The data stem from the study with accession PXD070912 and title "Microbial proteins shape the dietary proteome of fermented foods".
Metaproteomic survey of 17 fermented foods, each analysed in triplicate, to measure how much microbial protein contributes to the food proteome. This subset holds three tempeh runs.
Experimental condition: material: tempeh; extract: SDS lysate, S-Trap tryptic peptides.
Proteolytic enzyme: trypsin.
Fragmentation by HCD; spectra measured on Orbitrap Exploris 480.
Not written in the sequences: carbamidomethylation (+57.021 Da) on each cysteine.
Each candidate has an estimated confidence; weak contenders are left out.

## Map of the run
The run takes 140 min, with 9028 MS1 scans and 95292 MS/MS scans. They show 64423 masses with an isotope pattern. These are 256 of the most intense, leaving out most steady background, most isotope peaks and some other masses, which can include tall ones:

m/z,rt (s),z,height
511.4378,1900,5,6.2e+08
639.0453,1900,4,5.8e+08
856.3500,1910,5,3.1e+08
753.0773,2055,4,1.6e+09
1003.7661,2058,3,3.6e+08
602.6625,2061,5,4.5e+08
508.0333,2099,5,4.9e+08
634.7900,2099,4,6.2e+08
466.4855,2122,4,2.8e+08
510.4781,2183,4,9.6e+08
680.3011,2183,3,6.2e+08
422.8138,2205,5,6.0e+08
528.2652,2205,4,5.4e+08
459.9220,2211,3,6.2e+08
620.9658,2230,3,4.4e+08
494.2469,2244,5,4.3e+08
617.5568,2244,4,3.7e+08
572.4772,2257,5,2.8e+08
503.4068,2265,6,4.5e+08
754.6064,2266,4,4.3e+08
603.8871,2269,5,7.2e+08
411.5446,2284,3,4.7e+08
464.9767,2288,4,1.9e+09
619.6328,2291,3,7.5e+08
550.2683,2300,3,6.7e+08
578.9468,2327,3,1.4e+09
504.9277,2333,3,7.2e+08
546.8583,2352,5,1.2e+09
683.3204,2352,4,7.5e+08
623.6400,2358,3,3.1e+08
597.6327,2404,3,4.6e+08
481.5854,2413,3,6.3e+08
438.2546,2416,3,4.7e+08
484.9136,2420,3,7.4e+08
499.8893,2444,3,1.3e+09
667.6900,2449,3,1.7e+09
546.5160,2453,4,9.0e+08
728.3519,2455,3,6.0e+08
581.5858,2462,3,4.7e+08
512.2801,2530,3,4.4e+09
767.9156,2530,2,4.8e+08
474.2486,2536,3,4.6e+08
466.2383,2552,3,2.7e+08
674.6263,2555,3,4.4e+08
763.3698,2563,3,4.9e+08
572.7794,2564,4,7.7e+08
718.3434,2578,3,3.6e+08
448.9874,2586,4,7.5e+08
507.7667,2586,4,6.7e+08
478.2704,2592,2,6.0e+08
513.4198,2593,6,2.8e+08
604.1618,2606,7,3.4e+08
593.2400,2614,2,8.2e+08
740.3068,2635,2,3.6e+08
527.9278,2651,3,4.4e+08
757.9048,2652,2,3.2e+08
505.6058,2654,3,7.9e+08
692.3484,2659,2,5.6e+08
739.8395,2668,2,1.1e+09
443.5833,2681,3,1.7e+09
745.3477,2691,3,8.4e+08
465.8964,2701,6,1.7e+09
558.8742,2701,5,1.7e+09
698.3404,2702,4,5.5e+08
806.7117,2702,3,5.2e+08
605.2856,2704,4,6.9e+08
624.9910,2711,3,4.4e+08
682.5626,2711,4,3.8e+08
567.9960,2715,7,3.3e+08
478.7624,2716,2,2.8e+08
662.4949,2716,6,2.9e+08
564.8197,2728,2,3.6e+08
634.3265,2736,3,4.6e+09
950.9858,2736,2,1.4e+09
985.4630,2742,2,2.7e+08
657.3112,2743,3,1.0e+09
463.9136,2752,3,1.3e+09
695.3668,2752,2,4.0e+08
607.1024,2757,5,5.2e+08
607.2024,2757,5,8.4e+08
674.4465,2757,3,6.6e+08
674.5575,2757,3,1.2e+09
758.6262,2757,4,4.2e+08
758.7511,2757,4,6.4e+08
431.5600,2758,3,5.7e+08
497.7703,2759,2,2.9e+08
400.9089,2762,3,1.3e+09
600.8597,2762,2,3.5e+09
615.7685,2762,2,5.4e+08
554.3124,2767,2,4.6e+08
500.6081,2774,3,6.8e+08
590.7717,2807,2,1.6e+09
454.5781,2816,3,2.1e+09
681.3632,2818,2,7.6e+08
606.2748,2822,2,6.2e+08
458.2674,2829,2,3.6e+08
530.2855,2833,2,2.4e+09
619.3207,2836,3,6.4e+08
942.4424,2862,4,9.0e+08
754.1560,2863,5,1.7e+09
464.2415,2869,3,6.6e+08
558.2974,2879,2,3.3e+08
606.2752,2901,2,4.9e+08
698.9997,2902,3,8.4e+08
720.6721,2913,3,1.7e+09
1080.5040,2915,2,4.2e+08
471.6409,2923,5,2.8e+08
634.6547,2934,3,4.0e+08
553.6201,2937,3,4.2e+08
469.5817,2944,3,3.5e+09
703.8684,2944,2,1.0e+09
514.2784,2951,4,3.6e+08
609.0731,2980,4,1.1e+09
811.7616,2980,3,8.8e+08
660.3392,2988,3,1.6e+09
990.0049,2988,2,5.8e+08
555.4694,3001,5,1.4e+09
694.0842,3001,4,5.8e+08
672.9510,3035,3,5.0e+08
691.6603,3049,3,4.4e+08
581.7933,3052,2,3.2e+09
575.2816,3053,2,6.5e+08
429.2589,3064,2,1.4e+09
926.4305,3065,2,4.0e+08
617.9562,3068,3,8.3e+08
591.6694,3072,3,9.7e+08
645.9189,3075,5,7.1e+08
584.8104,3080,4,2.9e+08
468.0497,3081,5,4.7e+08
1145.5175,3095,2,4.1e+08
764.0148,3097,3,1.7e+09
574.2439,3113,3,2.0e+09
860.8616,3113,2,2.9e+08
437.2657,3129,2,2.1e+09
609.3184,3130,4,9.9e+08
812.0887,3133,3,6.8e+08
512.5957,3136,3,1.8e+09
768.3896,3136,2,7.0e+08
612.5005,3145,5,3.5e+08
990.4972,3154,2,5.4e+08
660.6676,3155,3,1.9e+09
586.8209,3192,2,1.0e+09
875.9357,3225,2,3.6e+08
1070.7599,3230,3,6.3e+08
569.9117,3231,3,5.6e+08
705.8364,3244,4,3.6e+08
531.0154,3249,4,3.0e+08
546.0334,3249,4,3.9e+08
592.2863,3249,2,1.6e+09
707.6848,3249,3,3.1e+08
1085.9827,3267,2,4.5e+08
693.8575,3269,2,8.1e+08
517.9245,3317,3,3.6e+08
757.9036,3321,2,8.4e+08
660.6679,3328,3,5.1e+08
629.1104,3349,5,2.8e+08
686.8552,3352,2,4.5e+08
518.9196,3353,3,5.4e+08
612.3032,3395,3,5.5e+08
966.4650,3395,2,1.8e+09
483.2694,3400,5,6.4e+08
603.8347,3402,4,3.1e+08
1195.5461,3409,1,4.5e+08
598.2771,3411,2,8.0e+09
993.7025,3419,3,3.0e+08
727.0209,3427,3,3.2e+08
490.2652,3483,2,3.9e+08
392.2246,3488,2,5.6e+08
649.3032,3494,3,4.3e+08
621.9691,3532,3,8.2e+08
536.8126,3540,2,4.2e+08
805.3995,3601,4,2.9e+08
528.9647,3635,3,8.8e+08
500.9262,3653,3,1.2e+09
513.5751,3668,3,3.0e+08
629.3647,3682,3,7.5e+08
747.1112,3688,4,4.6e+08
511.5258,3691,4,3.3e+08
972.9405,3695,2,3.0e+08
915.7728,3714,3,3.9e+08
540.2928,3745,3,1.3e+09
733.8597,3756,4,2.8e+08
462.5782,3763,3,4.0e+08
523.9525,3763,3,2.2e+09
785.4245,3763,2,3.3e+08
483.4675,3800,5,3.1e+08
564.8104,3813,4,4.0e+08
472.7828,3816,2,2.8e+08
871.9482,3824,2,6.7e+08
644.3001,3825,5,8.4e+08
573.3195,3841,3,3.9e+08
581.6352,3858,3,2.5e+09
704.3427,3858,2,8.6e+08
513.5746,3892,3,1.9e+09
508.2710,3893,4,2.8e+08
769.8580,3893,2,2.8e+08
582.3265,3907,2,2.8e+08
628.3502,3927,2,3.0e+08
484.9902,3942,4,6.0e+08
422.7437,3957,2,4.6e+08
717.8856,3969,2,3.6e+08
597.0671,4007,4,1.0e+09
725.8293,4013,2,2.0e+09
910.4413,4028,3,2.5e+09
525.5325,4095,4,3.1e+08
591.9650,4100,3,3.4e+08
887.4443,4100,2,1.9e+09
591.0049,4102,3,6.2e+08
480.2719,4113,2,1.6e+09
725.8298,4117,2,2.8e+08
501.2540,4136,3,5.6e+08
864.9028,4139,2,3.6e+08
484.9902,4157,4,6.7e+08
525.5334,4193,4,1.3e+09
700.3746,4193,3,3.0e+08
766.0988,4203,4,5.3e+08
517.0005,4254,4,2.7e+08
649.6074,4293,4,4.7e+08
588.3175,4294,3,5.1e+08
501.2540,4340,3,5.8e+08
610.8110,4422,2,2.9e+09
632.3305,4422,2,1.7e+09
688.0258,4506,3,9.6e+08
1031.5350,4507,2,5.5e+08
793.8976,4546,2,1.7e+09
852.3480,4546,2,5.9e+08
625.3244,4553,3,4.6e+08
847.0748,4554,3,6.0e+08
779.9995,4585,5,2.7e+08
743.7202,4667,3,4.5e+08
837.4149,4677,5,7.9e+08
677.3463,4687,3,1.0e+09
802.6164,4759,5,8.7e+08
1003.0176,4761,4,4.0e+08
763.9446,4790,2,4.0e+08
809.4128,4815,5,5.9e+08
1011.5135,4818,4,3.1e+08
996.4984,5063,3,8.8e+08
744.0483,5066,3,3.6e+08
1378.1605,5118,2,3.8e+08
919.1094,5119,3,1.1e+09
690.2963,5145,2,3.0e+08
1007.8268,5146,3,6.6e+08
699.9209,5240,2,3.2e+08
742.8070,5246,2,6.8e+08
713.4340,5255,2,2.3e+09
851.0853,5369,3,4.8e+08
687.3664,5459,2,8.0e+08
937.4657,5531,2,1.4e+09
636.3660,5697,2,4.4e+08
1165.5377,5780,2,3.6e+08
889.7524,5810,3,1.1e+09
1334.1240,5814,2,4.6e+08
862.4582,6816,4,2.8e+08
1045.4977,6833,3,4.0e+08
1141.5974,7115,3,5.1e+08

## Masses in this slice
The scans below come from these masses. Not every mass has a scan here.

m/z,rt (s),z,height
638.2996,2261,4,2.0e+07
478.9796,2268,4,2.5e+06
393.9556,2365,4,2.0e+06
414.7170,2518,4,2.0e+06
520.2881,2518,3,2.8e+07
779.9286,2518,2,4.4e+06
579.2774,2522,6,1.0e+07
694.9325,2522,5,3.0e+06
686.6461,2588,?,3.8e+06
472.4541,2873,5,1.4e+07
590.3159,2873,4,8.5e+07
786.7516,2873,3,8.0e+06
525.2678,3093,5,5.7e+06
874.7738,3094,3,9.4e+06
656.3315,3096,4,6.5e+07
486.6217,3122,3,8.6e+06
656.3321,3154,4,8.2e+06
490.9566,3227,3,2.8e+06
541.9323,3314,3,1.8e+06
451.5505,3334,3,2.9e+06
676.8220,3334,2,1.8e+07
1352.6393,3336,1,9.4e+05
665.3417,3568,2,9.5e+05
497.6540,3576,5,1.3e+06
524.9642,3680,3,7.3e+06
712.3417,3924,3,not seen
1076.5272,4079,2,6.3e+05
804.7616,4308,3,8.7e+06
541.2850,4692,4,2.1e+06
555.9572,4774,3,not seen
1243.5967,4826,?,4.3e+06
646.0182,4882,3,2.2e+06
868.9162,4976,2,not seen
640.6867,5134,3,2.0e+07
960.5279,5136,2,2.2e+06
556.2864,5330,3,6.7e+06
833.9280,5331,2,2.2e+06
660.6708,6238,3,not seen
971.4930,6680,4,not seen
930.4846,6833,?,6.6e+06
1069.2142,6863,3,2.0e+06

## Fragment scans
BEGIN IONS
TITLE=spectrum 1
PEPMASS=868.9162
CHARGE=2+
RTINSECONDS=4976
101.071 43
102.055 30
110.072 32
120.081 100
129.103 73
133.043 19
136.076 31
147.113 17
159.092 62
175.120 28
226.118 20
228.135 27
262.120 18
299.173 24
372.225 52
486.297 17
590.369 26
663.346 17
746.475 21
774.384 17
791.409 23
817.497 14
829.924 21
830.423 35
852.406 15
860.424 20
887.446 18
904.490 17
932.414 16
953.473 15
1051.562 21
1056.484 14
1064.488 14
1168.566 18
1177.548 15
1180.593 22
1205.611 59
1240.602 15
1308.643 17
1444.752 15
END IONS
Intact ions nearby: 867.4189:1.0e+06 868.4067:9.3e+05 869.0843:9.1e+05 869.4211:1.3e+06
Plausible peptides:
  GNQEQEFLQYQPQK (confident)
Fragment matches: 147.113 (y1); 372.225 (y3); 663.346 (y5); 791.409 (y6); 904.490 (y7); 1051.562 (y8); 1180.593 (y9); 1308.643 (y10); 129.103 (y1-18); 774.384 (y6-17); 1056.484 (b9-18); 101.071 (immonium Q); 102.055 (immonium E); 120.081 (immonium F); 136.076 (immonium Y)

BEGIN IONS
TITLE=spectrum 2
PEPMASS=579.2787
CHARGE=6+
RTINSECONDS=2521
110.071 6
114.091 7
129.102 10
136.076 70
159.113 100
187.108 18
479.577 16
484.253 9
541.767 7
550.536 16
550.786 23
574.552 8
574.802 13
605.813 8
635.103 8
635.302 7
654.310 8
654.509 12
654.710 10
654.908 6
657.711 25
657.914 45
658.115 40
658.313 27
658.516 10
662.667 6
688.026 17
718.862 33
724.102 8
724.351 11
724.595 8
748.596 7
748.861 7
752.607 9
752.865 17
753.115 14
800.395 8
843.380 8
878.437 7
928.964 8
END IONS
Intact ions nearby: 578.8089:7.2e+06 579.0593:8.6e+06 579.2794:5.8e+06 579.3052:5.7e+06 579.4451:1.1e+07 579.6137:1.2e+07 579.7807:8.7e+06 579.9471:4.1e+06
Plausible peptides:
  SVGGYNDDANKQHDITGVYPEKDTGRHHFGR (fairly confident)
Fragment matches: 484.253 (y8(2+)); 541.767 (y9(2+)); 605.813 (y10(2+)); 718.862 (y12(2+)); 479.577 (y12(3+)); 800.395 (y13(2+)); 878.437 (y15(2+)); 928.964 (y16(2+)); 187.108 (b2); 159.113 (a2); 110.071 (immonium H); 136.076 (immonium Y)

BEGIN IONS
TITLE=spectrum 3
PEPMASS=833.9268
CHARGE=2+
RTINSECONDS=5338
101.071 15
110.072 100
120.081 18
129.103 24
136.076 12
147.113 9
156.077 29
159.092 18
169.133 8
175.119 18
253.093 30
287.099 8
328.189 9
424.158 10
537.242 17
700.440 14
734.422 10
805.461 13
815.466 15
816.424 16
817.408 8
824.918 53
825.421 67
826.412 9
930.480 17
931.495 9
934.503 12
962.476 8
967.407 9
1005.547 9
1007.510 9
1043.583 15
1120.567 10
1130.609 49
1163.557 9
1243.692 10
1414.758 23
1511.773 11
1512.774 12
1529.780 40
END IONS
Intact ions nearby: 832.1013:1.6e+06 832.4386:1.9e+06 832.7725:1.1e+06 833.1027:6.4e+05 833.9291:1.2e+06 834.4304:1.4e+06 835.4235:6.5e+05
Plausible peptides:
  HN[Deamidated]GNISLDDVIEIAR (confident)
Fragment matches: 175.119 (y1); 700.440 (y6); 815.466 (y7); 930.480 (y8); 1043.583 (y9); 1130.609 (y10); 1243.692 (y11); 1414.758 (y13); 1529.780 (y14); 253.093 (b2); 424.158 (b4); 537.242 (b5); 967.407 (b9); 1511.773 (y14-18); 1512.774 (y14-17); 824.918 (precursor-18(2+)); 825.421 (precursor-17(2+)); 287.099 (internal-N[Deamidated]GN); 328.189 (internal-DVI); 110.072 (immonium H)

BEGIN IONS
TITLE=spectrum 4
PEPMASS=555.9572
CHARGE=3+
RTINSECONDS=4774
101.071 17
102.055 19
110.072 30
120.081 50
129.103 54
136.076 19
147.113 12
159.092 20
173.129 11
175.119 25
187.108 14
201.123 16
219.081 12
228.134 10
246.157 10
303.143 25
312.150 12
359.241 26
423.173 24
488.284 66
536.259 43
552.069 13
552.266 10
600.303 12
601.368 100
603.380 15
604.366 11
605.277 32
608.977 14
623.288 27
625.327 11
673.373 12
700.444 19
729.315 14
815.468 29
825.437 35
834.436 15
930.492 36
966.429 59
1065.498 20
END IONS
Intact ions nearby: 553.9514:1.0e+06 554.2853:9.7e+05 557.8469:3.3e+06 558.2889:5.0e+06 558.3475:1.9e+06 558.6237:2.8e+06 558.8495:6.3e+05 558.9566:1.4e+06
Relative to scan 3, the neutral mass is about 0.99 Da lighter. Shared peaks include that scan's y1, y6, y7 and y8. Moved by the same mass: scan 3's b4 to 423.173, b5 to 536.259, b9 to 966.429.
Plausible peptides:
  HNGNISLDDVIEIAR (confident)
Fragment matches: 175.119 (y1); 246.157 (y2); 359.241 (y3); 488.284 (y4); 601.368 (y5); 700.444 (y6); 815.468 (y7); 930.492 (y8); 423.173 (b4); 536.259 (b5); 623.288 (b6); 312.150 (b6(2+)); 966.429 (b9); 1065.498 (b10); 605.277 (b6-18); 303.143 (b6-18(2+)); 173.129 (internal-IS-28); 201.123 (internal-IS); 228.134 (internal-NI); 102.055 (immonium E); 110.072 (immonium H)

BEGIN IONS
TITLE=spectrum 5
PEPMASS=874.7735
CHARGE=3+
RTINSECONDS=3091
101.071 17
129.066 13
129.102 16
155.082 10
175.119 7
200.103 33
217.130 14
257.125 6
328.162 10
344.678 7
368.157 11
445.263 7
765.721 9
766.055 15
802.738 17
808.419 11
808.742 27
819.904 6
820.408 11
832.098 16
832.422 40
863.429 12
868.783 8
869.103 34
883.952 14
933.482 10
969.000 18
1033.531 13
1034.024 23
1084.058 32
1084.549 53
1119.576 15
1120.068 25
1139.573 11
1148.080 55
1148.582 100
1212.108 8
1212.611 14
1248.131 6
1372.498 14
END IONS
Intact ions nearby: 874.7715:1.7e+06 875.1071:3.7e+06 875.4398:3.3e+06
Plausible peptides:
  GAAQGATEAVKQTLGLGEHDQDNRR (confident)
Fragment matches: 175.119 (y1); 445.263 (y3); 344.678 (y5(2+)); 819.904 (y14(2+)); 883.952 (y15(2+)); 933.482 (y16(2+)); 969.000 (y17(2+)); 1033.531 (y18(2+)); 1084.058 (y19(2+)); 1119.576 (y20(2+)); 1148.080 (y21(2+)); 1212.108 (y22(2+)); 129.066 (b2); 200.103 (b3); 328.162 (b4); 1139.573 (y21-17(2+)); 368.157 (b5-17); 101.071 (a2); 869.103 (precursor-17(3+)); 257.125 (internal-AQG); 820.408 (y14(2+) iso1); 1034.024 (y18(2+) iso1); 1120.068 (y20(2+) iso1); 1148.582 (y21(2+) iso1); 1212.611 (y22(2+) iso1)

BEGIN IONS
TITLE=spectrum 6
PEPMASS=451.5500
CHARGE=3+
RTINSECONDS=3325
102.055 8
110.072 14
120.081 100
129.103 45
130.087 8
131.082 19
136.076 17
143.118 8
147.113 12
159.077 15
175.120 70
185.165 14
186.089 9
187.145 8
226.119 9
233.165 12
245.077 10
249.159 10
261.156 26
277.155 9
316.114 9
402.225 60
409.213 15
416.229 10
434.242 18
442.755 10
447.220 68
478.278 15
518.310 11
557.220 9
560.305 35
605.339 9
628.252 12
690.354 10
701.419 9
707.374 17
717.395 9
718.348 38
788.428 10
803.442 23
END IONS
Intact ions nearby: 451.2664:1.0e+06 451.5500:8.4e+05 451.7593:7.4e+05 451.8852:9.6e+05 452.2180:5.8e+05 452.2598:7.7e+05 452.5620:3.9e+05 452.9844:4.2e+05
Plausible peptides:
  SADEATAFIGENK (confident)
Fragment matches: 147.113 (y1); 261.156 (y2); 131.082 (y2(2+)); 447.220 (y4); 560.305 (y5); 707.374 (y6); 159.077 (b2); 129.103 (y1-18); 130.087 (y1-17); 690.354 (y6-17); 557.220 (b6-18); 628.252 (b7-18); 245.077 (internal-DE); 316.114 (internal-ADE); 102.055 (immonium E); 120.081 (immonium F)

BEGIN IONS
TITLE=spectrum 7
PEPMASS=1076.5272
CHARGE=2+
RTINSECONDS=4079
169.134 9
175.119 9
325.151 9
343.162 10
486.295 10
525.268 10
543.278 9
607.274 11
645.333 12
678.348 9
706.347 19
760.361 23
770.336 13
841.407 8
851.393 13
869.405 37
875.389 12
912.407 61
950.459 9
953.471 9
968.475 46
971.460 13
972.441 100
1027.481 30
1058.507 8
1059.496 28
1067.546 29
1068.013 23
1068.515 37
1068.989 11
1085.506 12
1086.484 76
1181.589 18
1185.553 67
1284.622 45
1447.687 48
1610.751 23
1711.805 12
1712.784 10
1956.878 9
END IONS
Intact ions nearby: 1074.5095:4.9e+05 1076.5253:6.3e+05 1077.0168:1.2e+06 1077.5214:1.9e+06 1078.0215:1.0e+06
Plausible peptides:
  VPSGTTYYVVNPDNNENLR (leaning)
  PVSGTTYYVVNPDNNENLR (doubtful)
Two adjacent residues could be the other way round.
Fragment matches for the leading candidate: 175.119 (y1); 645.333 (y5); 971.460 (y8); 1085.506 (y9); 543.278 (b6); 706.347 (b7); 869.405 (b8); 968.475 (b9); 1067.546 (b10); 1181.589 (b11); 525.268 (b6-18); 851.393 (b8-18); 950.459 (b9-18); 169.134 (a2); 678.348 (a7); 841.407 (a8); 1068.013 (precursor-17(2+)); 343.162 (internal-PSGT); 607.274 (internal-PSGTTY); 1068.515 (precursor-17(2+) iso1)

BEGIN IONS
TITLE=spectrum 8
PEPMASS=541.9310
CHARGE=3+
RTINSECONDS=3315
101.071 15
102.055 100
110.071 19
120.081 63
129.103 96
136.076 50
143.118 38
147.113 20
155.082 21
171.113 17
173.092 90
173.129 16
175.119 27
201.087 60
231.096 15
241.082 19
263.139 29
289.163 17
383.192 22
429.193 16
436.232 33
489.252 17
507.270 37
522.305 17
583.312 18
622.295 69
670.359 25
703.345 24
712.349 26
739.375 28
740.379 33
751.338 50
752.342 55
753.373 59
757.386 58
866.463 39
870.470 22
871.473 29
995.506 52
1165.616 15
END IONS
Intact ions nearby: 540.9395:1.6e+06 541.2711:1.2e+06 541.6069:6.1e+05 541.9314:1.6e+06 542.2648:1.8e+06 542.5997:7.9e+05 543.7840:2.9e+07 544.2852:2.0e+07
Plausible peptides:
  AEEEGIEIDESKFK (fairly confident)
Fragment matches: 147.113 (y1); 753.373 (y6); 866.463 (y7); 995.506 (y8); 1165.616 (y10); 583.312 (y10(2+)); 712.349 (y12(2+)); 201.087 (b2); 129.103 (y1-18); 489.252 (y8-18(2+)); 703.345 (y12-18(2+)); 173.092 (a2); 102.055 (immonium E); 120.081 (immonium F)

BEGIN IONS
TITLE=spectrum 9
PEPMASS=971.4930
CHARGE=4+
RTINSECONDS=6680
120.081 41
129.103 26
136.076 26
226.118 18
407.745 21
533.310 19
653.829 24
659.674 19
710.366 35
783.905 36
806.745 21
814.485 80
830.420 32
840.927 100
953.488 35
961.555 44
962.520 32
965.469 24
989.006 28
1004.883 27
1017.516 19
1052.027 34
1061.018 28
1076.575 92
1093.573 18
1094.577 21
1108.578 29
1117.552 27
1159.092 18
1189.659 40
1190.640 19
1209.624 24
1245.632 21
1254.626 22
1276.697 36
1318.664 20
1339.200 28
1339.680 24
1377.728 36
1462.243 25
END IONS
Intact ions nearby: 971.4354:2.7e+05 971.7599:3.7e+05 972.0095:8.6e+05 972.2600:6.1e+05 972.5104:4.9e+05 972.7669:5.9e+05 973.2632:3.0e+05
Plausible peptides: no confident match
A peptide near this m/z would explain some peaks: LRHNIGQTSSPDIFNPQAGSITTATSLDFPALSWLK [z=4] - 533.310 (y4); 814.485 (y7); 961.555 (y8); 1076.575 (y9); 1094.577 (b10); 1189.659 (y10); 1276.697 (y11)

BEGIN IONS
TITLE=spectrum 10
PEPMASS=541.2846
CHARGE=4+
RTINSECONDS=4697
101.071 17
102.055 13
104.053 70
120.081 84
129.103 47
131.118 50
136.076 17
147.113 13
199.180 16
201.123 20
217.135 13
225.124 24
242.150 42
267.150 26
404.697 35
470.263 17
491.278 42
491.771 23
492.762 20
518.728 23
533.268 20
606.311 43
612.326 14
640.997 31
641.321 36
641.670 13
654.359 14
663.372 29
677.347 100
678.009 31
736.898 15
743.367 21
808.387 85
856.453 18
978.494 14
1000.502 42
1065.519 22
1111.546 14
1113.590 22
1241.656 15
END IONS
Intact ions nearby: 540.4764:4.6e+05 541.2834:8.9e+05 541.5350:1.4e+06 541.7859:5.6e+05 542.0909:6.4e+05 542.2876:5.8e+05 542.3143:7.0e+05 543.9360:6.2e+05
Plausible peptides:
  LQSDALREAISGIMADSKEK (confident)
Fragment matches: 147.113 (y1); 491.278 (y4); 606.311 (y5); 677.347 (y6); 808.387 (y7); 404.697 (y7(2+)); 978.494 (y9); 1065.519 (y10); 533.268 (y10(2+)); 640.997 (y18(3+)); 242.150 (b2); 492.762 (b9(2+)); 1241.656 (b12); 129.103 (y1-18); 225.124 (b2-17); 612.326 (b12-18(2+)); 201.123 (internal-IS); 101.071 (immonium Q); 102.055 (immonium E); 104.053 (immonium M)

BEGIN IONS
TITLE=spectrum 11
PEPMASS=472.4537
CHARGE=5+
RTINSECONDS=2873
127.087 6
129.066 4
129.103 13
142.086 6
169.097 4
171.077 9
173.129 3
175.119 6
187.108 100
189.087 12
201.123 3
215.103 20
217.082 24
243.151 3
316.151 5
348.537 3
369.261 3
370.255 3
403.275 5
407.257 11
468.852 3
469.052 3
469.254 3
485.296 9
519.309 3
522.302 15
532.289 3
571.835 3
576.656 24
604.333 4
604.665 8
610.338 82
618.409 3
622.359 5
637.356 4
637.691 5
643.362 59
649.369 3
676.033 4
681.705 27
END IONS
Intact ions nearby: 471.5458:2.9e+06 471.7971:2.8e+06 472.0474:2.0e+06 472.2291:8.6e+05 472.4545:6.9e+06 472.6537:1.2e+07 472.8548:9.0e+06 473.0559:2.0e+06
Plausible peptides:
  DVTDVTGDRGVTVTETKVPGRR (confident)
Fragment matches: 175.119 (y1); 485.296 (y4); 243.151 (y4(2+)); 407.257 (y7(2+)); 522.302 (y9(2+)); 348.537 (y9(3+)); 571.835 (y10(2+)); 622.359 (y11(2+)); 519.309 (y14(3+)); 576.656 (y16(3+)); 610.338 (y17(3+)); 643.362 (y18(3+)); 681.705 (y19(3+)); 215.103 (b2); 316.151 (b3); 187.108 (a2); 468.852 (precursor-18(5+)); 469.052 (precursor-17(5+)); 173.129 (internal-VT-28); 189.087 (internal-TD-28); 201.123 (internal-VT); 217.082 (internal-TD); 469.254 (precursor-17(5+) iso1)

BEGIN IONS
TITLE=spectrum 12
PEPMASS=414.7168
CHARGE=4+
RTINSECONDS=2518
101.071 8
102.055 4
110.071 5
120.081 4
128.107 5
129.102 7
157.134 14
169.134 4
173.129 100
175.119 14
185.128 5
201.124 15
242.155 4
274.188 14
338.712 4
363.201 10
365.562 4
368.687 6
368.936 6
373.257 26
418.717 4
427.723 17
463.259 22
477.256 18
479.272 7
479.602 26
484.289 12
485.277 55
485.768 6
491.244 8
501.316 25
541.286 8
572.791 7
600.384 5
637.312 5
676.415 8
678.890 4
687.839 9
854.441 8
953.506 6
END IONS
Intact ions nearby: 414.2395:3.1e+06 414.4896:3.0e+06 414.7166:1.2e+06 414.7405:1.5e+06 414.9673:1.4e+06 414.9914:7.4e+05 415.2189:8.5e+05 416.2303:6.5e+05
Plausible peptides:
  ALPTESDEHPKIYR (fairly confident)
Fragment matches: 175.119 (y1); 676.415 (y5); 338.712 (y5(2+)); 572.791 (y9(2+)); 637.312 (y10(2+)); 687.839 (y11(2+)); 491.244 (y12(3+)); 368.687 (y12(4+)); 185.128 (b2); 157.134 (a2); 102.055 (immonium E); 110.071 (immonium H); 368.936 (y12(4+) iso1)

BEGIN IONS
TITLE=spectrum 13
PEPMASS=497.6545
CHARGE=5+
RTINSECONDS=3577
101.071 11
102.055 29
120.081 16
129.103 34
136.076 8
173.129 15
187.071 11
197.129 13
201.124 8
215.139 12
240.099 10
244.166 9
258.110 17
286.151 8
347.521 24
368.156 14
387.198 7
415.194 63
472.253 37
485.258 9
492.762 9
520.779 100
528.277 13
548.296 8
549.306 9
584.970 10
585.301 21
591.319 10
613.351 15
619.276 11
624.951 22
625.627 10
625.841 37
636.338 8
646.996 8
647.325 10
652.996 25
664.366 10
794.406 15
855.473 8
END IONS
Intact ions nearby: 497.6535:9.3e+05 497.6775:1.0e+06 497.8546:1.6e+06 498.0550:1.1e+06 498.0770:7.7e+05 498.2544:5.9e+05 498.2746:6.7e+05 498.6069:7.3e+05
Plausible peptides:
  REEIGEENKQSSLEEIFKYR (fairly confident)
Fragment matches: 613.351 (y4); 855.473 (y6); 492.762 (y7(2+)); 549.306 (y8(2+)); 636.338 (y10(2+)); 652.996 (y16(3+)); 286.151 (b2); 415.194 (b3); 528.277 (b4); 585.301 (b5); 387.198 (a3); 485.258 (internal-LEEI); 101.071 (immonium Q); 102.055 (immonium E); 120.081 (immonium F); 136.076 (immonium Y)

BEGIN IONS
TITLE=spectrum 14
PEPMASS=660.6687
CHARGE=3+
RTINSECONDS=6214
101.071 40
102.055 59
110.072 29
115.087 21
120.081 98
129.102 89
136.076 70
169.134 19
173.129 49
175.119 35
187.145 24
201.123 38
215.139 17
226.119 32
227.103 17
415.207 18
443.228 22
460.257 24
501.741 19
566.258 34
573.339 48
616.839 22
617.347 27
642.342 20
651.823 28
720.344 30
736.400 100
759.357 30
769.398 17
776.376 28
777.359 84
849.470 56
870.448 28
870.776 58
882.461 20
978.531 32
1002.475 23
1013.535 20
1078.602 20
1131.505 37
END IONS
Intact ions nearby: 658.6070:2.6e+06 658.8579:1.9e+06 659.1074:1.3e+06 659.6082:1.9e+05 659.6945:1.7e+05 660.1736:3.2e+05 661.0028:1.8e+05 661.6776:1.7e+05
Plausible peptides: no reliable match

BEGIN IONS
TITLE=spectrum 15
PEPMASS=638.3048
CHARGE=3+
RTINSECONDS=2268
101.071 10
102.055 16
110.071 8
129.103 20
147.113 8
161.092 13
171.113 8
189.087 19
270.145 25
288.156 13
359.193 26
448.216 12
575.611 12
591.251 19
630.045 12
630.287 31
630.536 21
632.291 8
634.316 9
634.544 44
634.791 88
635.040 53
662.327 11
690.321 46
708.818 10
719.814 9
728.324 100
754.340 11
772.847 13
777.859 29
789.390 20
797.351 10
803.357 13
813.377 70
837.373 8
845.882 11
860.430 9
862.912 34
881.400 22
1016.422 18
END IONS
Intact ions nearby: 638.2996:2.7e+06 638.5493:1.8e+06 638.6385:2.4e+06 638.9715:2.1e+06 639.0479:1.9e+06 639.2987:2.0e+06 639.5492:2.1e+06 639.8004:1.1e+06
Plausible peptides:
  STVAVPARN[Deamidated]GHMQDGSER (leaning)
Fragment matches: 448.216 (y4); 1016.422 (y9); 728.324 (y13(2+)); 777.859 (y14(2+)); 813.377 (y15(2+)); 862.912 (y16(2+)); 575.611 (y16(3+)); 189.087 (b2); 288.156 (b3); 359.193 (b4); 719.814 (y13-17(2+)); 270.145 (b3-18); 161.092 (a2); 171.113 (internal-VA); 101.071 (immonium Q); 102.055 (immonium E); 110.071 (immonium H)

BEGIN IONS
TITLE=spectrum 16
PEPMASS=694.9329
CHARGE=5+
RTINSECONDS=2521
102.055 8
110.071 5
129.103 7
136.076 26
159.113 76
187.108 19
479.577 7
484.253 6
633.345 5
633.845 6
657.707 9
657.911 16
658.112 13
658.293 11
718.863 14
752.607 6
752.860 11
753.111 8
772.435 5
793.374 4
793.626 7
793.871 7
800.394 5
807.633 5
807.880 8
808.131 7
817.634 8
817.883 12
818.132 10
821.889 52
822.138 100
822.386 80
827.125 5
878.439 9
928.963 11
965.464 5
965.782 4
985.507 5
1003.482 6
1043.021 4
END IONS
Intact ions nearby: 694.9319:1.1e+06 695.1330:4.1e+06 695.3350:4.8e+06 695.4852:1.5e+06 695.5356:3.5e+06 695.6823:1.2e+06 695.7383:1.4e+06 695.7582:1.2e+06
The same neutral mass as scan 2, at another charge and at about the same time. The peaks in common include scan 2's b2, y8(2+), y12(2+), y12(3+), y13(2+), y15(2+) and y16(2+).
Plausible peptides:
  SVGGYNDDANKQHDITGVYPEKDTGRHHFGR (fairly confident)
Fragment matches: 484.253 (y8(2+)); 718.863 (y12(2+)); 479.577 (y12(3+)); 800.394 (y13(2+)); 878.439 (y15(2+)); 928.963 (y16(2+)); 985.507 (y17(2+)); 1043.021 (y18(2+)); 657.707 (y29(5+)); 187.108 (b2); 159.113 (a2); 102.055 (immonium E); 110.071 (immonium H); 136.076 (immonium Y); 657.911 (y29(5+) iso1); 658.112 (y29(5+) iso2)

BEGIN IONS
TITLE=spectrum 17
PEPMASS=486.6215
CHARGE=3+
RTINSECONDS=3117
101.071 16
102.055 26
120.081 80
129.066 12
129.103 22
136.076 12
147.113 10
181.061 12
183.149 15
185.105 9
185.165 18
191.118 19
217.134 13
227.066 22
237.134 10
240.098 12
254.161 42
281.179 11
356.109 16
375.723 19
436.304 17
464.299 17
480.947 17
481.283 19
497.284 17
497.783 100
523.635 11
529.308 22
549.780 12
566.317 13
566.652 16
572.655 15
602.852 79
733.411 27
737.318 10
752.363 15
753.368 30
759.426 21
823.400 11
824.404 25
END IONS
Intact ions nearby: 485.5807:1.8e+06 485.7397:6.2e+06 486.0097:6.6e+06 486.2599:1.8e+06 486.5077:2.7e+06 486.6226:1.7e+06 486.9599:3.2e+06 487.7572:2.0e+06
Plausible peptides:
  PRPIPFPRPQPR (fairly confident)
Fragment matches: 497.284 (y4); 375.723 (y6(2+)); 497.783 (y8(2+)); 602.852 (y10(2+)); 254.161 (b2); 464.299 (b4); 281.179 (b5(2+)); 733.411 (y6-17); 237.134 (b2-17); 436.304 (a4); 480.947 (precursor-17(3+)); 101.071 (immonium Q); 120.081 (immonium F); 481.283 (precursor-17(3+) iso1)

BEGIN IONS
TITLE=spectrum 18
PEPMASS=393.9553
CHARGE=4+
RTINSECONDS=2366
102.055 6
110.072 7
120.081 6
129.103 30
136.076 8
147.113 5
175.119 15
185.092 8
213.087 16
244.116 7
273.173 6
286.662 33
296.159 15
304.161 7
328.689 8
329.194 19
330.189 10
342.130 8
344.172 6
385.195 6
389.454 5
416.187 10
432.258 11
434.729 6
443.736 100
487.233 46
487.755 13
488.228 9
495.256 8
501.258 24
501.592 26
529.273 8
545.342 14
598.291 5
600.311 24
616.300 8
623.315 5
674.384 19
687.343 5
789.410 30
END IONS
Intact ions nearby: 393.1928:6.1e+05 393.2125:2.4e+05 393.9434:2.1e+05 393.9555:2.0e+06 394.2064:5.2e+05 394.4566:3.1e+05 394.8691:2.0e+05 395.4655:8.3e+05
Plausible peptides:
  ASRGDLSPDELKER (confident)
Fragment matches: 175.119 (y1); 304.161 (y2); 432.258 (y3); 545.342 (y4); 273.173 (y4(2+)); 674.384 (y5); 789.410 (y6); 443.736 (y7(2+)); 296.159 (y7(3+)); 501.258 (y13(3+)); 244.116 (b5(2+)); 600.311 (b6); 687.343 (b7); 344.172 (b7(2+)); 328.689 (y5-18(2+)); 434.729 (y7-18(2+)); 389.454 (precursor-18(4+)); 185.092 (internal-SP); 213.087 (internal-PD); 342.130 (internal-PDE); 416.187 (internal-SRGD); 102.055 (immonium E); 501.592 (y13(3+) iso1)

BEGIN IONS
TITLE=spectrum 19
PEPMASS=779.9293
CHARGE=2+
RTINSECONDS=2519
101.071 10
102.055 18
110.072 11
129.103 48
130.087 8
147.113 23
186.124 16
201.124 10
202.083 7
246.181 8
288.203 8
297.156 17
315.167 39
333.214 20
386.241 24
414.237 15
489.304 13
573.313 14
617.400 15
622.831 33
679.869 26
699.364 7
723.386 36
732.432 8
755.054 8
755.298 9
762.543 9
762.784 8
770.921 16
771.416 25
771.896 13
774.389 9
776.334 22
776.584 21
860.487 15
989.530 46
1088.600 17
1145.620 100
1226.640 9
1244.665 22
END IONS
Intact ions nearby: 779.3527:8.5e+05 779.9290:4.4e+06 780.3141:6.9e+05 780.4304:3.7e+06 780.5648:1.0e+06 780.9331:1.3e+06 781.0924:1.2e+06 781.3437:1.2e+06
Plausible peptides:
  ISNVGVEQDKGVSVK (confident)
Fragment matches: 147.113 (y1); 246.181 (y2); 333.214 (y3); 489.304 (y5); 617.400 (y6); 732.432 (y7); 860.487 (y8); 989.530 (y9); 1088.600 (y10); 1145.620 (y11); 573.313 (y11(2+)); 679.869 (y13(2+)); 723.386 (y14(2+)); 201.124 (b2); 315.167 (b3); 414.237 (b4); 699.364 (b7); 1226.640 (b12); 129.103 (y1-18); 130.087 (y1-17); 297.156 (b3-18); 386.241 (a4); 770.921 (precursor-18(2+)); 771.416 (precursor-17(2+)); 186.124 (internal-KG); 202.083 (internal-SN); 101.071 (immonium Q); 102.055 (immonium E)

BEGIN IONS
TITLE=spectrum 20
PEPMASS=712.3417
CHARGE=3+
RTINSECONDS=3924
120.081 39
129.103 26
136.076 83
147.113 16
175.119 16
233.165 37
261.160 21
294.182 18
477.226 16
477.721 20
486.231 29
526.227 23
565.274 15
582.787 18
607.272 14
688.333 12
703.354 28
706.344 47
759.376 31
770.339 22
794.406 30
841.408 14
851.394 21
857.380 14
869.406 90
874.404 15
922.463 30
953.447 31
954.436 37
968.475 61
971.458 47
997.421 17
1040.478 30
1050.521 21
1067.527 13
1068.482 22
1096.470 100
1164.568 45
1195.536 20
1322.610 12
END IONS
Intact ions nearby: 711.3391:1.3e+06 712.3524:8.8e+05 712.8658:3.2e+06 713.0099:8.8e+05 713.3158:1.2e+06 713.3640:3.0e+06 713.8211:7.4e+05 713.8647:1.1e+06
Plausible peptides:
  VPSGTTYYVVN[Ammonia-loss]PDNNENLR (tentative)
Fragment matches: 175.119 (y1); 759.376 (y6); 874.404 (y7); 971.458 (y8); 486.231 (y8(2+)); 1068.482 (y9); 706.344 (b7); 869.406 (b8); 968.475 (b9); 1164.568 (b11); 857.380 (y7-17); 953.447 (y8-18); 954.436 (y8-17); 477.226 (y8-18(2+)); 477.721 (y8-17(2+)); 526.227 (y9-17(2+)); 688.333 (b7-18); 851.394 (b8-18); 841.408 (a8); 607.272 (internal-PSGTTY); 136.076 (immonium Y)

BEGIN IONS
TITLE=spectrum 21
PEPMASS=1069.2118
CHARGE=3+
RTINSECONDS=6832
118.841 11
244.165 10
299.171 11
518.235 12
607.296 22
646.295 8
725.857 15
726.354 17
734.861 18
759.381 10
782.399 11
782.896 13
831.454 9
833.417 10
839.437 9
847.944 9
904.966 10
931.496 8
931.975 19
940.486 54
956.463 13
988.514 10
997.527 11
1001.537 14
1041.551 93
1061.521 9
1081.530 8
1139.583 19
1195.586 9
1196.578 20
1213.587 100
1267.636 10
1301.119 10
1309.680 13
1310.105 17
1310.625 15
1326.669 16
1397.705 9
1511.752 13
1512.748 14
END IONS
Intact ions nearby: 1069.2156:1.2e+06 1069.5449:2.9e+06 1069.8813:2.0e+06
Plausible peptides:
  TNDRPSIGNLAGANSLLNALPEEVIQHTFN (fairly confident)
Fragment matches: 518.235 (y4); 646.295 (y5); 759.381 (y6); 1213.587 (y10); 607.296 (y10(2+)); 1326.669 (y11); 1397.705 (y12); 1511.752 (y13); 1139.583 (b11); 1267.636 (b13); 734.861 (b15(2+)); 847.944 (b17(2+)); 904.966 (b18(2+)); 940.486 (b19(2+)); 1195.586 (y10-18); 725.857 (b15-18(2+)); 726.354 (b15-17(2+)); 782.399 (b16-18(2+)); 782.896 (b16-17(2+)); 839.437 (b17-17(2+)); 931.975 (b19-17(2+)); 988.514 (b20-17(2+)); 299.171 (internal-NLA); 1512.748 (y13 iso1)

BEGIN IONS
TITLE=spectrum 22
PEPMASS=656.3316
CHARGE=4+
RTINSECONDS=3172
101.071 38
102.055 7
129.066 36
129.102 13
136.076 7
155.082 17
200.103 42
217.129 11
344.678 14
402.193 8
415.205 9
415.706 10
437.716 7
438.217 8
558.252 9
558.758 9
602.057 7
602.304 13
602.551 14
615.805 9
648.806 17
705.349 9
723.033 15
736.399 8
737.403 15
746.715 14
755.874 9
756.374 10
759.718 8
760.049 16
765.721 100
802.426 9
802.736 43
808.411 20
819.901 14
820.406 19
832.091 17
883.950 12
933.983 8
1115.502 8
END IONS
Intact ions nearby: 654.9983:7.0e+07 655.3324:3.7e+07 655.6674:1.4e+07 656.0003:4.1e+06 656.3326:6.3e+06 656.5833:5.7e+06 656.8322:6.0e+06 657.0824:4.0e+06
Same neutral mass as scan 5, in a different charge state. Recurring here: scan 5's b2, b3, y5(2+), y14(2+) and y15(2+).
Plausible peptides:
  GAAQGATEAVKQTLGLGEHDQDNRR (confident)
Fragment matches: 344.678 (y5(2+)); 402.193 (y6(2+)); 648.806 (y11(2+)); 705.349 (y12(2+)); 755.874 (y13(2+)); 819.901 (y14(2+)); 883.950 (y15(2+)); 723.033 (y19(3+)); 746.715 (y20(3+)); 765.721 (y21(3+)); 808.411 (y22(3+)); 832.091 (y23(3+)); 129.066 (b2); 200.103 (b3); 101.071 (a2); 102.055 (immonium E); 756.374 (y13(2+) iso1); 820.406 (y14(2+) iso1)

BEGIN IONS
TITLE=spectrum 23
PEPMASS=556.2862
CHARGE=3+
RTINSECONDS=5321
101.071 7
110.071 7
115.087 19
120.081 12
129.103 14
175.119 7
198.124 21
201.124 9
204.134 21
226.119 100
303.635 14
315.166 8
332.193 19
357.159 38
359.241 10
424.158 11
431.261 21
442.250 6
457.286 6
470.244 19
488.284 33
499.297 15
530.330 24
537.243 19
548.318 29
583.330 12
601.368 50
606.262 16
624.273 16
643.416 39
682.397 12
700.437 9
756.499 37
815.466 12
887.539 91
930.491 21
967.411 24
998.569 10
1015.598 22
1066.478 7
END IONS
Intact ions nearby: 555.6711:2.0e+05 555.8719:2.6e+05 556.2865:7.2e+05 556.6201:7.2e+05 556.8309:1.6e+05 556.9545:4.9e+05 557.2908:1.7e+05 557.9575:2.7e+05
Same neutral mass as scan 3, at another charge and at about the same time. The peaks in common include that scan's b4, b5, b9, y1, y6, y7 and y8.
Plausible peptides:
  HN[Deamidated]GNISLDDVIEIAR (fairly confident)
  HNGN[Deamidated]ISLDDVIEIAR (doubtful)
The peaks do not settle the modification site.
Fragment matches for the leading candidate: 175.119 (y1); 359.241 (y3); 488.284 (y4); 601.368 (y5); 700.437 (y6); 815.466 (y7); 930.491 (y8); 424.158 (b4); 537.243 (b5); 624.273 (b6); 967.411 (b9); 1066.478 (b10); 606.262 (b6-18); 303.635 (b6-18(2+)); 315.166 (internal-NIS); 110.071 (immonium H)

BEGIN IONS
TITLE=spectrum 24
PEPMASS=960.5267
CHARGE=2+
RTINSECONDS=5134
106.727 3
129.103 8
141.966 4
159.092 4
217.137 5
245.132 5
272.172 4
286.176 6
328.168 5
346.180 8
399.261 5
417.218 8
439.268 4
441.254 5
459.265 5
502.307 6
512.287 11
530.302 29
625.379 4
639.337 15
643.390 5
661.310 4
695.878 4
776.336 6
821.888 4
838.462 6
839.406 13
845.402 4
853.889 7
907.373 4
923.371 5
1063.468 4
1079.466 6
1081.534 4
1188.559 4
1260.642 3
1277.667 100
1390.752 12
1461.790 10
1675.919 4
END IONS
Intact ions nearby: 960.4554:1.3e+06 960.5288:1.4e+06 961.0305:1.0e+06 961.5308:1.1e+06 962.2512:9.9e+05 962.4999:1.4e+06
Plausible peptides:
  MITLAIPVNKPGRFESF (fairly confident)
Fragment matches: 839.406 (y7); 1277.667 (y11); 639.337 (y11(2+)); 1390.752 (y12); 695.878 (y12(2+)); 1461.790 (y13); 1675.919 (y15); 838.462 (y15(2+)); 245.132 (b2); 346.180 (b3); 459.265 (b4); 530.302 (b5); 643.390 (b6); 1260.642 (y11-17); 328.168 (b3-18); 441.254 (b4-18); 512.287 (b5-18); 625.379 (b6-18); 217.137 (a2); 502.307 (a5); 286.176 (internal-TLA); 399.261 (internal-ITLA); 439.268 (internal-PVNK)

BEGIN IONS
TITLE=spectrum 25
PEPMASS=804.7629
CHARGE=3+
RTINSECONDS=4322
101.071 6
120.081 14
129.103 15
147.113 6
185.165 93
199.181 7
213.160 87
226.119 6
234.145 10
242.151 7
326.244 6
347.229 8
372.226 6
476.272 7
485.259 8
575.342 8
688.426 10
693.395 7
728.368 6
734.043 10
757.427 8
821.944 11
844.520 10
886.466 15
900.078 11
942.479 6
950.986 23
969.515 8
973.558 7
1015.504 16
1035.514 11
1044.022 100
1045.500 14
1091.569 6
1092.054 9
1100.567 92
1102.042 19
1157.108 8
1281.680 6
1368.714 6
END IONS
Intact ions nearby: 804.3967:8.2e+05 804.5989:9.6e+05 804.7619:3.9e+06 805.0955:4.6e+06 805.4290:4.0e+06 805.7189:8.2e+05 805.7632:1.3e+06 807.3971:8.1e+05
Plausible peptides:
  VLLGEEEEQRQQEGVIVELSK (confident)
Fragment matches: 147.113 (y1); 234.145 (y2); 347.229 (y3); 476.272 (y4); 575.342 (y5); 688.426 (y6); 844.520 (y8); 973.558 (y9); 693.395 (y12(2+)); 757.427 (y13(2+)); 821.944 (y14(2+)); 886.466 (y15(2+)); 950.986 (y16(2+)); 1015.504 (y17(2+)); 1044.022 (y18(2+)); 1100.567 (y19(2+)); 734.043 (y19(3+)); 1157.108 (y20(2+)); 213.160 (b2); 326.244 (b3); 129.103 (y1-18); 942.479 (y16-17(2+)); 1035.514 (y18-17(2+)); 1091.569 (y19-18(2+)); 1092.054 (y19-17(2+)); 185.165 (a2); 101.071 (immonium Q)

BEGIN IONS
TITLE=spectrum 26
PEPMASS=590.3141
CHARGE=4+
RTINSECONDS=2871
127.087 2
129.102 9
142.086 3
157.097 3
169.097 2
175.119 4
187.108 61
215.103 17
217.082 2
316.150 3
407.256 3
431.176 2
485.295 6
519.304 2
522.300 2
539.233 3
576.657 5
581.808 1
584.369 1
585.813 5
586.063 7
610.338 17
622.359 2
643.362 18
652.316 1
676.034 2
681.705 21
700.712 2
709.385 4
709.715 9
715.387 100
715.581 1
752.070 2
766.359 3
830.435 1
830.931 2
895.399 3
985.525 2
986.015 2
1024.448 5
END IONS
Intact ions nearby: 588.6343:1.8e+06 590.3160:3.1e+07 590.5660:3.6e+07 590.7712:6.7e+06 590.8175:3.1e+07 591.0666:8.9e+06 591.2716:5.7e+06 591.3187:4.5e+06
The same neutral mass as scan 11, at another charge and at about the same time. Shared peaks include that scan's y7(2+), y9(2+), y11(2+), y14(3+), y16(3+), y17(3+), y18(3+) and y19(3+).
Plausible peptides:
  DVTDVTGDRGVTVTETKVPGRR (confident)
Fragment matches: 175.119 (y1); 485.295 (y4); 584.369 (y5); 407.256 (y7(2+)); 522.300 (y9(2+)); 622.359 (y11(2+)); 519.304 (y14(3+)); 576.657 (y16(3+)); 610.338 (y17(3+)); 643.362 (y18(3+)); 681.705 (y19(3+)); 715.387 (y20(3+)); 215.103 (b2); 316.150 (b3); 431.176 (b4); 986.015 (b19(2+)); 187.108 (a2); 585.813 (precursor-18(4+)); 586.063 (precursor-17(4+)); 129.102 (internal-GV-28); 157.097 (internal-GV); 217.082 (internal-TD)

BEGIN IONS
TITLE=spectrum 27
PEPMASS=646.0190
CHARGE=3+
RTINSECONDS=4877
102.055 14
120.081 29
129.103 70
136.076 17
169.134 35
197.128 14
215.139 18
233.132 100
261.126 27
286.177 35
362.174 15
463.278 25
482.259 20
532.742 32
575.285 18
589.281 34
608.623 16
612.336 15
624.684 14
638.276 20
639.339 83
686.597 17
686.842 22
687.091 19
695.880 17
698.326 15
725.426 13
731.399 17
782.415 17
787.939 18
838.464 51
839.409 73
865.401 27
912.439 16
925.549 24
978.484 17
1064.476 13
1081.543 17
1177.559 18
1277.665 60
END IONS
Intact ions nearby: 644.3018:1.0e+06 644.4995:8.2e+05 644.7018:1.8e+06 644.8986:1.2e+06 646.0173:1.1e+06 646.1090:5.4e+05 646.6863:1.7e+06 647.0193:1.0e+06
Compared with scan 24, the neutral mass is about 16.00 Da heavier. The peaks in common include scan 24's y7, y11, y11(2+), y12(2+) and y15(2+). Shifted by that mass: that scan's b2 to 261.126, b3 to 362.174.
Plausible peptides:
  M[Oxidation]ITLAIPVNKPGRFESF (fairly confident)
Fragment matches: 839.409 (y7); 1081.543 (y9); 1277.665 (y11); 639.339 (y11(2+)); 695.880 (y12(2+)); 731.399 (y13(2+)); 787.939 (y14(2+)); 838.464 (y15(2+)); 261.126 (b2); 362.174 (b3); 197.128 (b2-64); 233.132 (a2); 624.684 (precursor-64(3+)); 215.139 (internal-IT); 286.177 (internal-TLA); 102.055 (immonium E); 120.081 (immonium F)

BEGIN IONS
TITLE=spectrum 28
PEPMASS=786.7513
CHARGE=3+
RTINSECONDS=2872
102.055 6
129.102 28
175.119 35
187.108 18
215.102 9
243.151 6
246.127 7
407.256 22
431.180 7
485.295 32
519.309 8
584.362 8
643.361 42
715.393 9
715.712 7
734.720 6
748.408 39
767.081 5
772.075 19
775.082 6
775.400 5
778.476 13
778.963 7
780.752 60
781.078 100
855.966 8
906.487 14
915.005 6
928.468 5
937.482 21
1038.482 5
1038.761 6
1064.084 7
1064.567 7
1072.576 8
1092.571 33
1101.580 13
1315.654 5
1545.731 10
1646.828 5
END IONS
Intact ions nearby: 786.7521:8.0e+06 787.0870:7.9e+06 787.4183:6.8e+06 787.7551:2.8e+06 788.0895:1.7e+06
Same neutral mass as scan 11, in a different charge state and at about the same time. Shared peaks include that scan's b2, y1, y4, y4(2+) and y7(2+).
Plausible peptides:
  DVTDVTGDRGVTVTETKVPGRR (fairly confident)
Fragment matches: 175.119 (y1); 485.295 (y4); 243.151 (y4(2+)); 584.362 (y5); 407.256 (y7(2+)); 915.005 (y17(2+)); 1072.576 (y20(2+)); 748.408 (y21(3+)); 215.102 (b2); 431.180 (b4); 1315.654 (b13); 1545.731 (b15); 937.482 (b18(2+)); 1092.571 (b21(2+)); 855.966 (y16-17(2+)); 906.487 (y17-17(2+)); 928.468 (b18-18(2+)); 187.108 (a2); 780.752 (precursor-18(3+)); 781.078 (precursor-17(3+)); 102.055 (immonium E)

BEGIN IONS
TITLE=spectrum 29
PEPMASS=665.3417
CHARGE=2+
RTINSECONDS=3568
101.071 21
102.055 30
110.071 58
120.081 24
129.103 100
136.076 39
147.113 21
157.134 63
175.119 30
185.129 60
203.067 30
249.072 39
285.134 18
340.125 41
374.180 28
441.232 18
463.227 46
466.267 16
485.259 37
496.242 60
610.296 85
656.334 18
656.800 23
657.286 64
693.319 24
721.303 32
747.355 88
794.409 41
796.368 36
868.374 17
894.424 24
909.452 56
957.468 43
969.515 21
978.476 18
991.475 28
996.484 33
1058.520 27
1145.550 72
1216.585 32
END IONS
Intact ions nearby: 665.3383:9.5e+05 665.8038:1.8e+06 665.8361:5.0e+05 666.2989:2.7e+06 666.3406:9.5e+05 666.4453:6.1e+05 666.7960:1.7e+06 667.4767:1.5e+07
Plausible peptides:
  IASTYNDVFTAK (confident)
Fragment matches: 147.113 (y1); 466.267 (y4); 794.409 (y7); 957.468 (y8); 1058.520 (y9); 1145.550 (y10); 1216.585 (y11); 185.129 (b2); 129.103 (y1-18); 157.134 (a2); 656.334 (precursor-18(2+)); 120.081 (immonium F); 136.076 (immonium Y)

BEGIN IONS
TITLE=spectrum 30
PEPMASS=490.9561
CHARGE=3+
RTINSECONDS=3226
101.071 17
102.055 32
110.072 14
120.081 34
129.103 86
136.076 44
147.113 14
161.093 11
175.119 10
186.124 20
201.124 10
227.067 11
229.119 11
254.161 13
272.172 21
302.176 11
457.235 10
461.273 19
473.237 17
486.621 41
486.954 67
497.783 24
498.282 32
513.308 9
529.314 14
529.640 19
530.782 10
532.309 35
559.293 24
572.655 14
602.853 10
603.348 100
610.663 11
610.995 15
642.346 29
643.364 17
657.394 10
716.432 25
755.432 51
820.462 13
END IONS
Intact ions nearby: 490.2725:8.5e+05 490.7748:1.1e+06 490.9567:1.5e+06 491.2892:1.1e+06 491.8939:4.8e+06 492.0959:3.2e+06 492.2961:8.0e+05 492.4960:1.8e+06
Plausible peptides:
  GKDIVELIAAGKEK (confident)
Fragment matches: 147.113 (y1); 461.273 (y4); 532.309 (y5); 603.348 (y6); 302.176 (y6(2+)); 716.432 (y7); 529.314 (y10(2+)); 186.124 (b2); 513.308 (b5); 642.346 (b6); 755.432 (b7); 129.103 (y1-18); 102.055 (immonium E)

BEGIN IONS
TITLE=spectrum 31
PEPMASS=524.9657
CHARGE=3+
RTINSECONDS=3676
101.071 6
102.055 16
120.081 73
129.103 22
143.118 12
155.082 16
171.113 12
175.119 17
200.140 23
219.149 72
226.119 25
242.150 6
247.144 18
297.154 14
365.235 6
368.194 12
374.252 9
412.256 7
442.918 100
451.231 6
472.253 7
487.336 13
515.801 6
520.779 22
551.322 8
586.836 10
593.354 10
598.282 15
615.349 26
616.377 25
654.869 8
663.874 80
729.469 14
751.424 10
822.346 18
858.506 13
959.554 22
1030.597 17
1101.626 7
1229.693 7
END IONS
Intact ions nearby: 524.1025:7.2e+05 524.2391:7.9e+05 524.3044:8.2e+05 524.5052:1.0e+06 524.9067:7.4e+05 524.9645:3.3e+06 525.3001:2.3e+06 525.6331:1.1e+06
Plausible peptides:
  FVPGAAATEIELAKR (confident)
Fragment matches: 175.119 (y1); 374.252 (y3); 487.336 (y4); 616.377 (y5); 729.469 (y6); 365.235 (y6(2+)); 858.506 (y7); 959.554 (y8); 1030.597 (y9); 515.801 (y9(2+)); 1101.626 (y10); 551.322 (y10(2+)); 586.836 (y11(2+)); 1229.693 (y12); 615.349 (y12(2+)); 663.874 (y13(2+)); 442.918 (y13(3+)); 247.144 (b2); 472.253 (b5); 654.869 (y13-18(2+)); 219.149 (a2); 155.082 (internal-PG); 200.140 (internal-AK); 226.119 (internal-PGA); 297.154 (internal-PGAA); 368.194 (internal-PGAAA); 102.055 (immonium E); 120.081 (immonium F)

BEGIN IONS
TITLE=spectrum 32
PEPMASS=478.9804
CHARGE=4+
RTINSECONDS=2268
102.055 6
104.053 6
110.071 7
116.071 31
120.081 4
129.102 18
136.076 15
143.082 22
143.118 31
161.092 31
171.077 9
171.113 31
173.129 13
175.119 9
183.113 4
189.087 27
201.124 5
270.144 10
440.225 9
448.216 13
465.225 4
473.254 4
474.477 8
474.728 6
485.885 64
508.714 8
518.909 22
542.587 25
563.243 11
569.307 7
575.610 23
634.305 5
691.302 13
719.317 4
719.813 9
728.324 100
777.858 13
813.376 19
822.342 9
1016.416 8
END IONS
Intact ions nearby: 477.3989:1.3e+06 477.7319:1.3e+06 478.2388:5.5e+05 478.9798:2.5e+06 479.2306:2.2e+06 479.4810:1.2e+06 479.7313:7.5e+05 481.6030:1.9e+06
Plausible peptides:
  STVAVPARN[Deamidated]GHMQDGSER (fairly confident)
Fragment matches: 175.119 (y1); 448.216 (y4); 563.243 (y5); 691.302 (y6); 822.342 (y7); 1016.416 (y9); 508.714 (y9(2+)); 728.324 (y13(2+)); 485.885 (y13(3+)); 777.858 (y14(2+)); 518.909 (y14(3+)); 813.376 (y15(2+)); 542.587 (y15(3+)); 575.610 (y16(3+)); 189.087 (b2); 719.317 (y13-18(2+)); 719.813 (y13-17(2+)); 171.077 (b2-18); 270.144 (b3-18); 161.092 (a2); 474.477 (precursor-18(4+)); 474.728 (precursor-17(4+)); 143.118 (internal-VA-28); 171.113 (internal-VA); 173.129 (internal-TV-28); 183.113 (internal-TV-18); 201.124 (internal-TV); 440.225 (internal-PARN[Deamidated]); 634.305 (internal-PARN[Deamidated]GH); 102.055 (immonium E); 104.053 (immonium M); 110.071 (immonium H)

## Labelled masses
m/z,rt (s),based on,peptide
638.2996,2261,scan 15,STVAVPARN[Deamidated]GHMQDGSER (uncertain)
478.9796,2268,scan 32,STVAVPARN[Deamidated]GHMQDGSER
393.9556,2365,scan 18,ASRGDLSPDELKER
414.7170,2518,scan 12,ALPTESDEHPKIYR
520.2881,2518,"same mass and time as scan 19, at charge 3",ISNVGVEQDKGVSVK
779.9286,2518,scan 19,ISNVGVEQDKGVSVK
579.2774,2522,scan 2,SVGGYNDDANKQHDITGVYPEKDTGRHHFGR
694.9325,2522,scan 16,SVGGYNDDANKQHDITGVYPEKDTGRHHFGR
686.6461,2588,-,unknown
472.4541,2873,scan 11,DVTDVTGDRGVTVTETKVPGRR
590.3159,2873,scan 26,DVTDVTGDRGVTVTETKVPGRR
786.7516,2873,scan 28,DVTDVTGDRGVTVTETKVPGRR
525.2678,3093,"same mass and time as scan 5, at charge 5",GAAQGATEAVKQTLGLGEHDQDNRR
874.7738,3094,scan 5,GAAQGATEAVKQTLGLGEHDQDNRR
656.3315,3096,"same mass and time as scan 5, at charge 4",GAAQGATEAVKQTLGLGEHDQDNRR
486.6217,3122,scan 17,PRPIPFPRPQPR
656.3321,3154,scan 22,GAAQGATEAVKQTLGLGEHDQDNRR
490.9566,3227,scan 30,GKDIVELIAAGKEK
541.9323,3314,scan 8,AEEEGIEIDESKFK
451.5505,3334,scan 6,SADEATAFIGENK
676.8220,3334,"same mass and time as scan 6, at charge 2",SADEATAFIGENK
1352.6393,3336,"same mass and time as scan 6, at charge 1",SADEATAFIGENK
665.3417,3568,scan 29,IASTYNDVFTAK
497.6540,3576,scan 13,REEIGEENKQSSLEEIFKYR
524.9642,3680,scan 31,FVPGAAATEIELAKR
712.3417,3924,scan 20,VPSGTTYYVVN[Ammonia-loss]PDNNENLR (only a guess)
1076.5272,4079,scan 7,VPSGTTYYVVNPDNNENLR (uncertain)
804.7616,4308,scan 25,VLLGEEEEQRQQEGVIVELSK
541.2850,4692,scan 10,LQSDALREAISGIMADSKEK
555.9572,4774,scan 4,HNGNISLDDVIEIAR
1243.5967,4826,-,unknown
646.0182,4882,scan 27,M[Oxidation]ITLAIPVNKPGRFESF
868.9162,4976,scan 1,GNQEQEFLQYQPQK
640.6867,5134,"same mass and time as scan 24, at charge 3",MITLAIPVNKPGRFESF
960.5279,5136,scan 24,MITLAIPVNKPGRFESF
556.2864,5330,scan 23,HN[Deamidated]GNISLDDVIEIAR (site uncertain)
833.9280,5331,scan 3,HN[Deamidated]GNISLDDVIEIAR
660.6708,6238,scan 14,unknown
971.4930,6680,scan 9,unknown
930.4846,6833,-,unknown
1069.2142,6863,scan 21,TNDRPSIGNLAGANSLLNALPEEVIQHTFN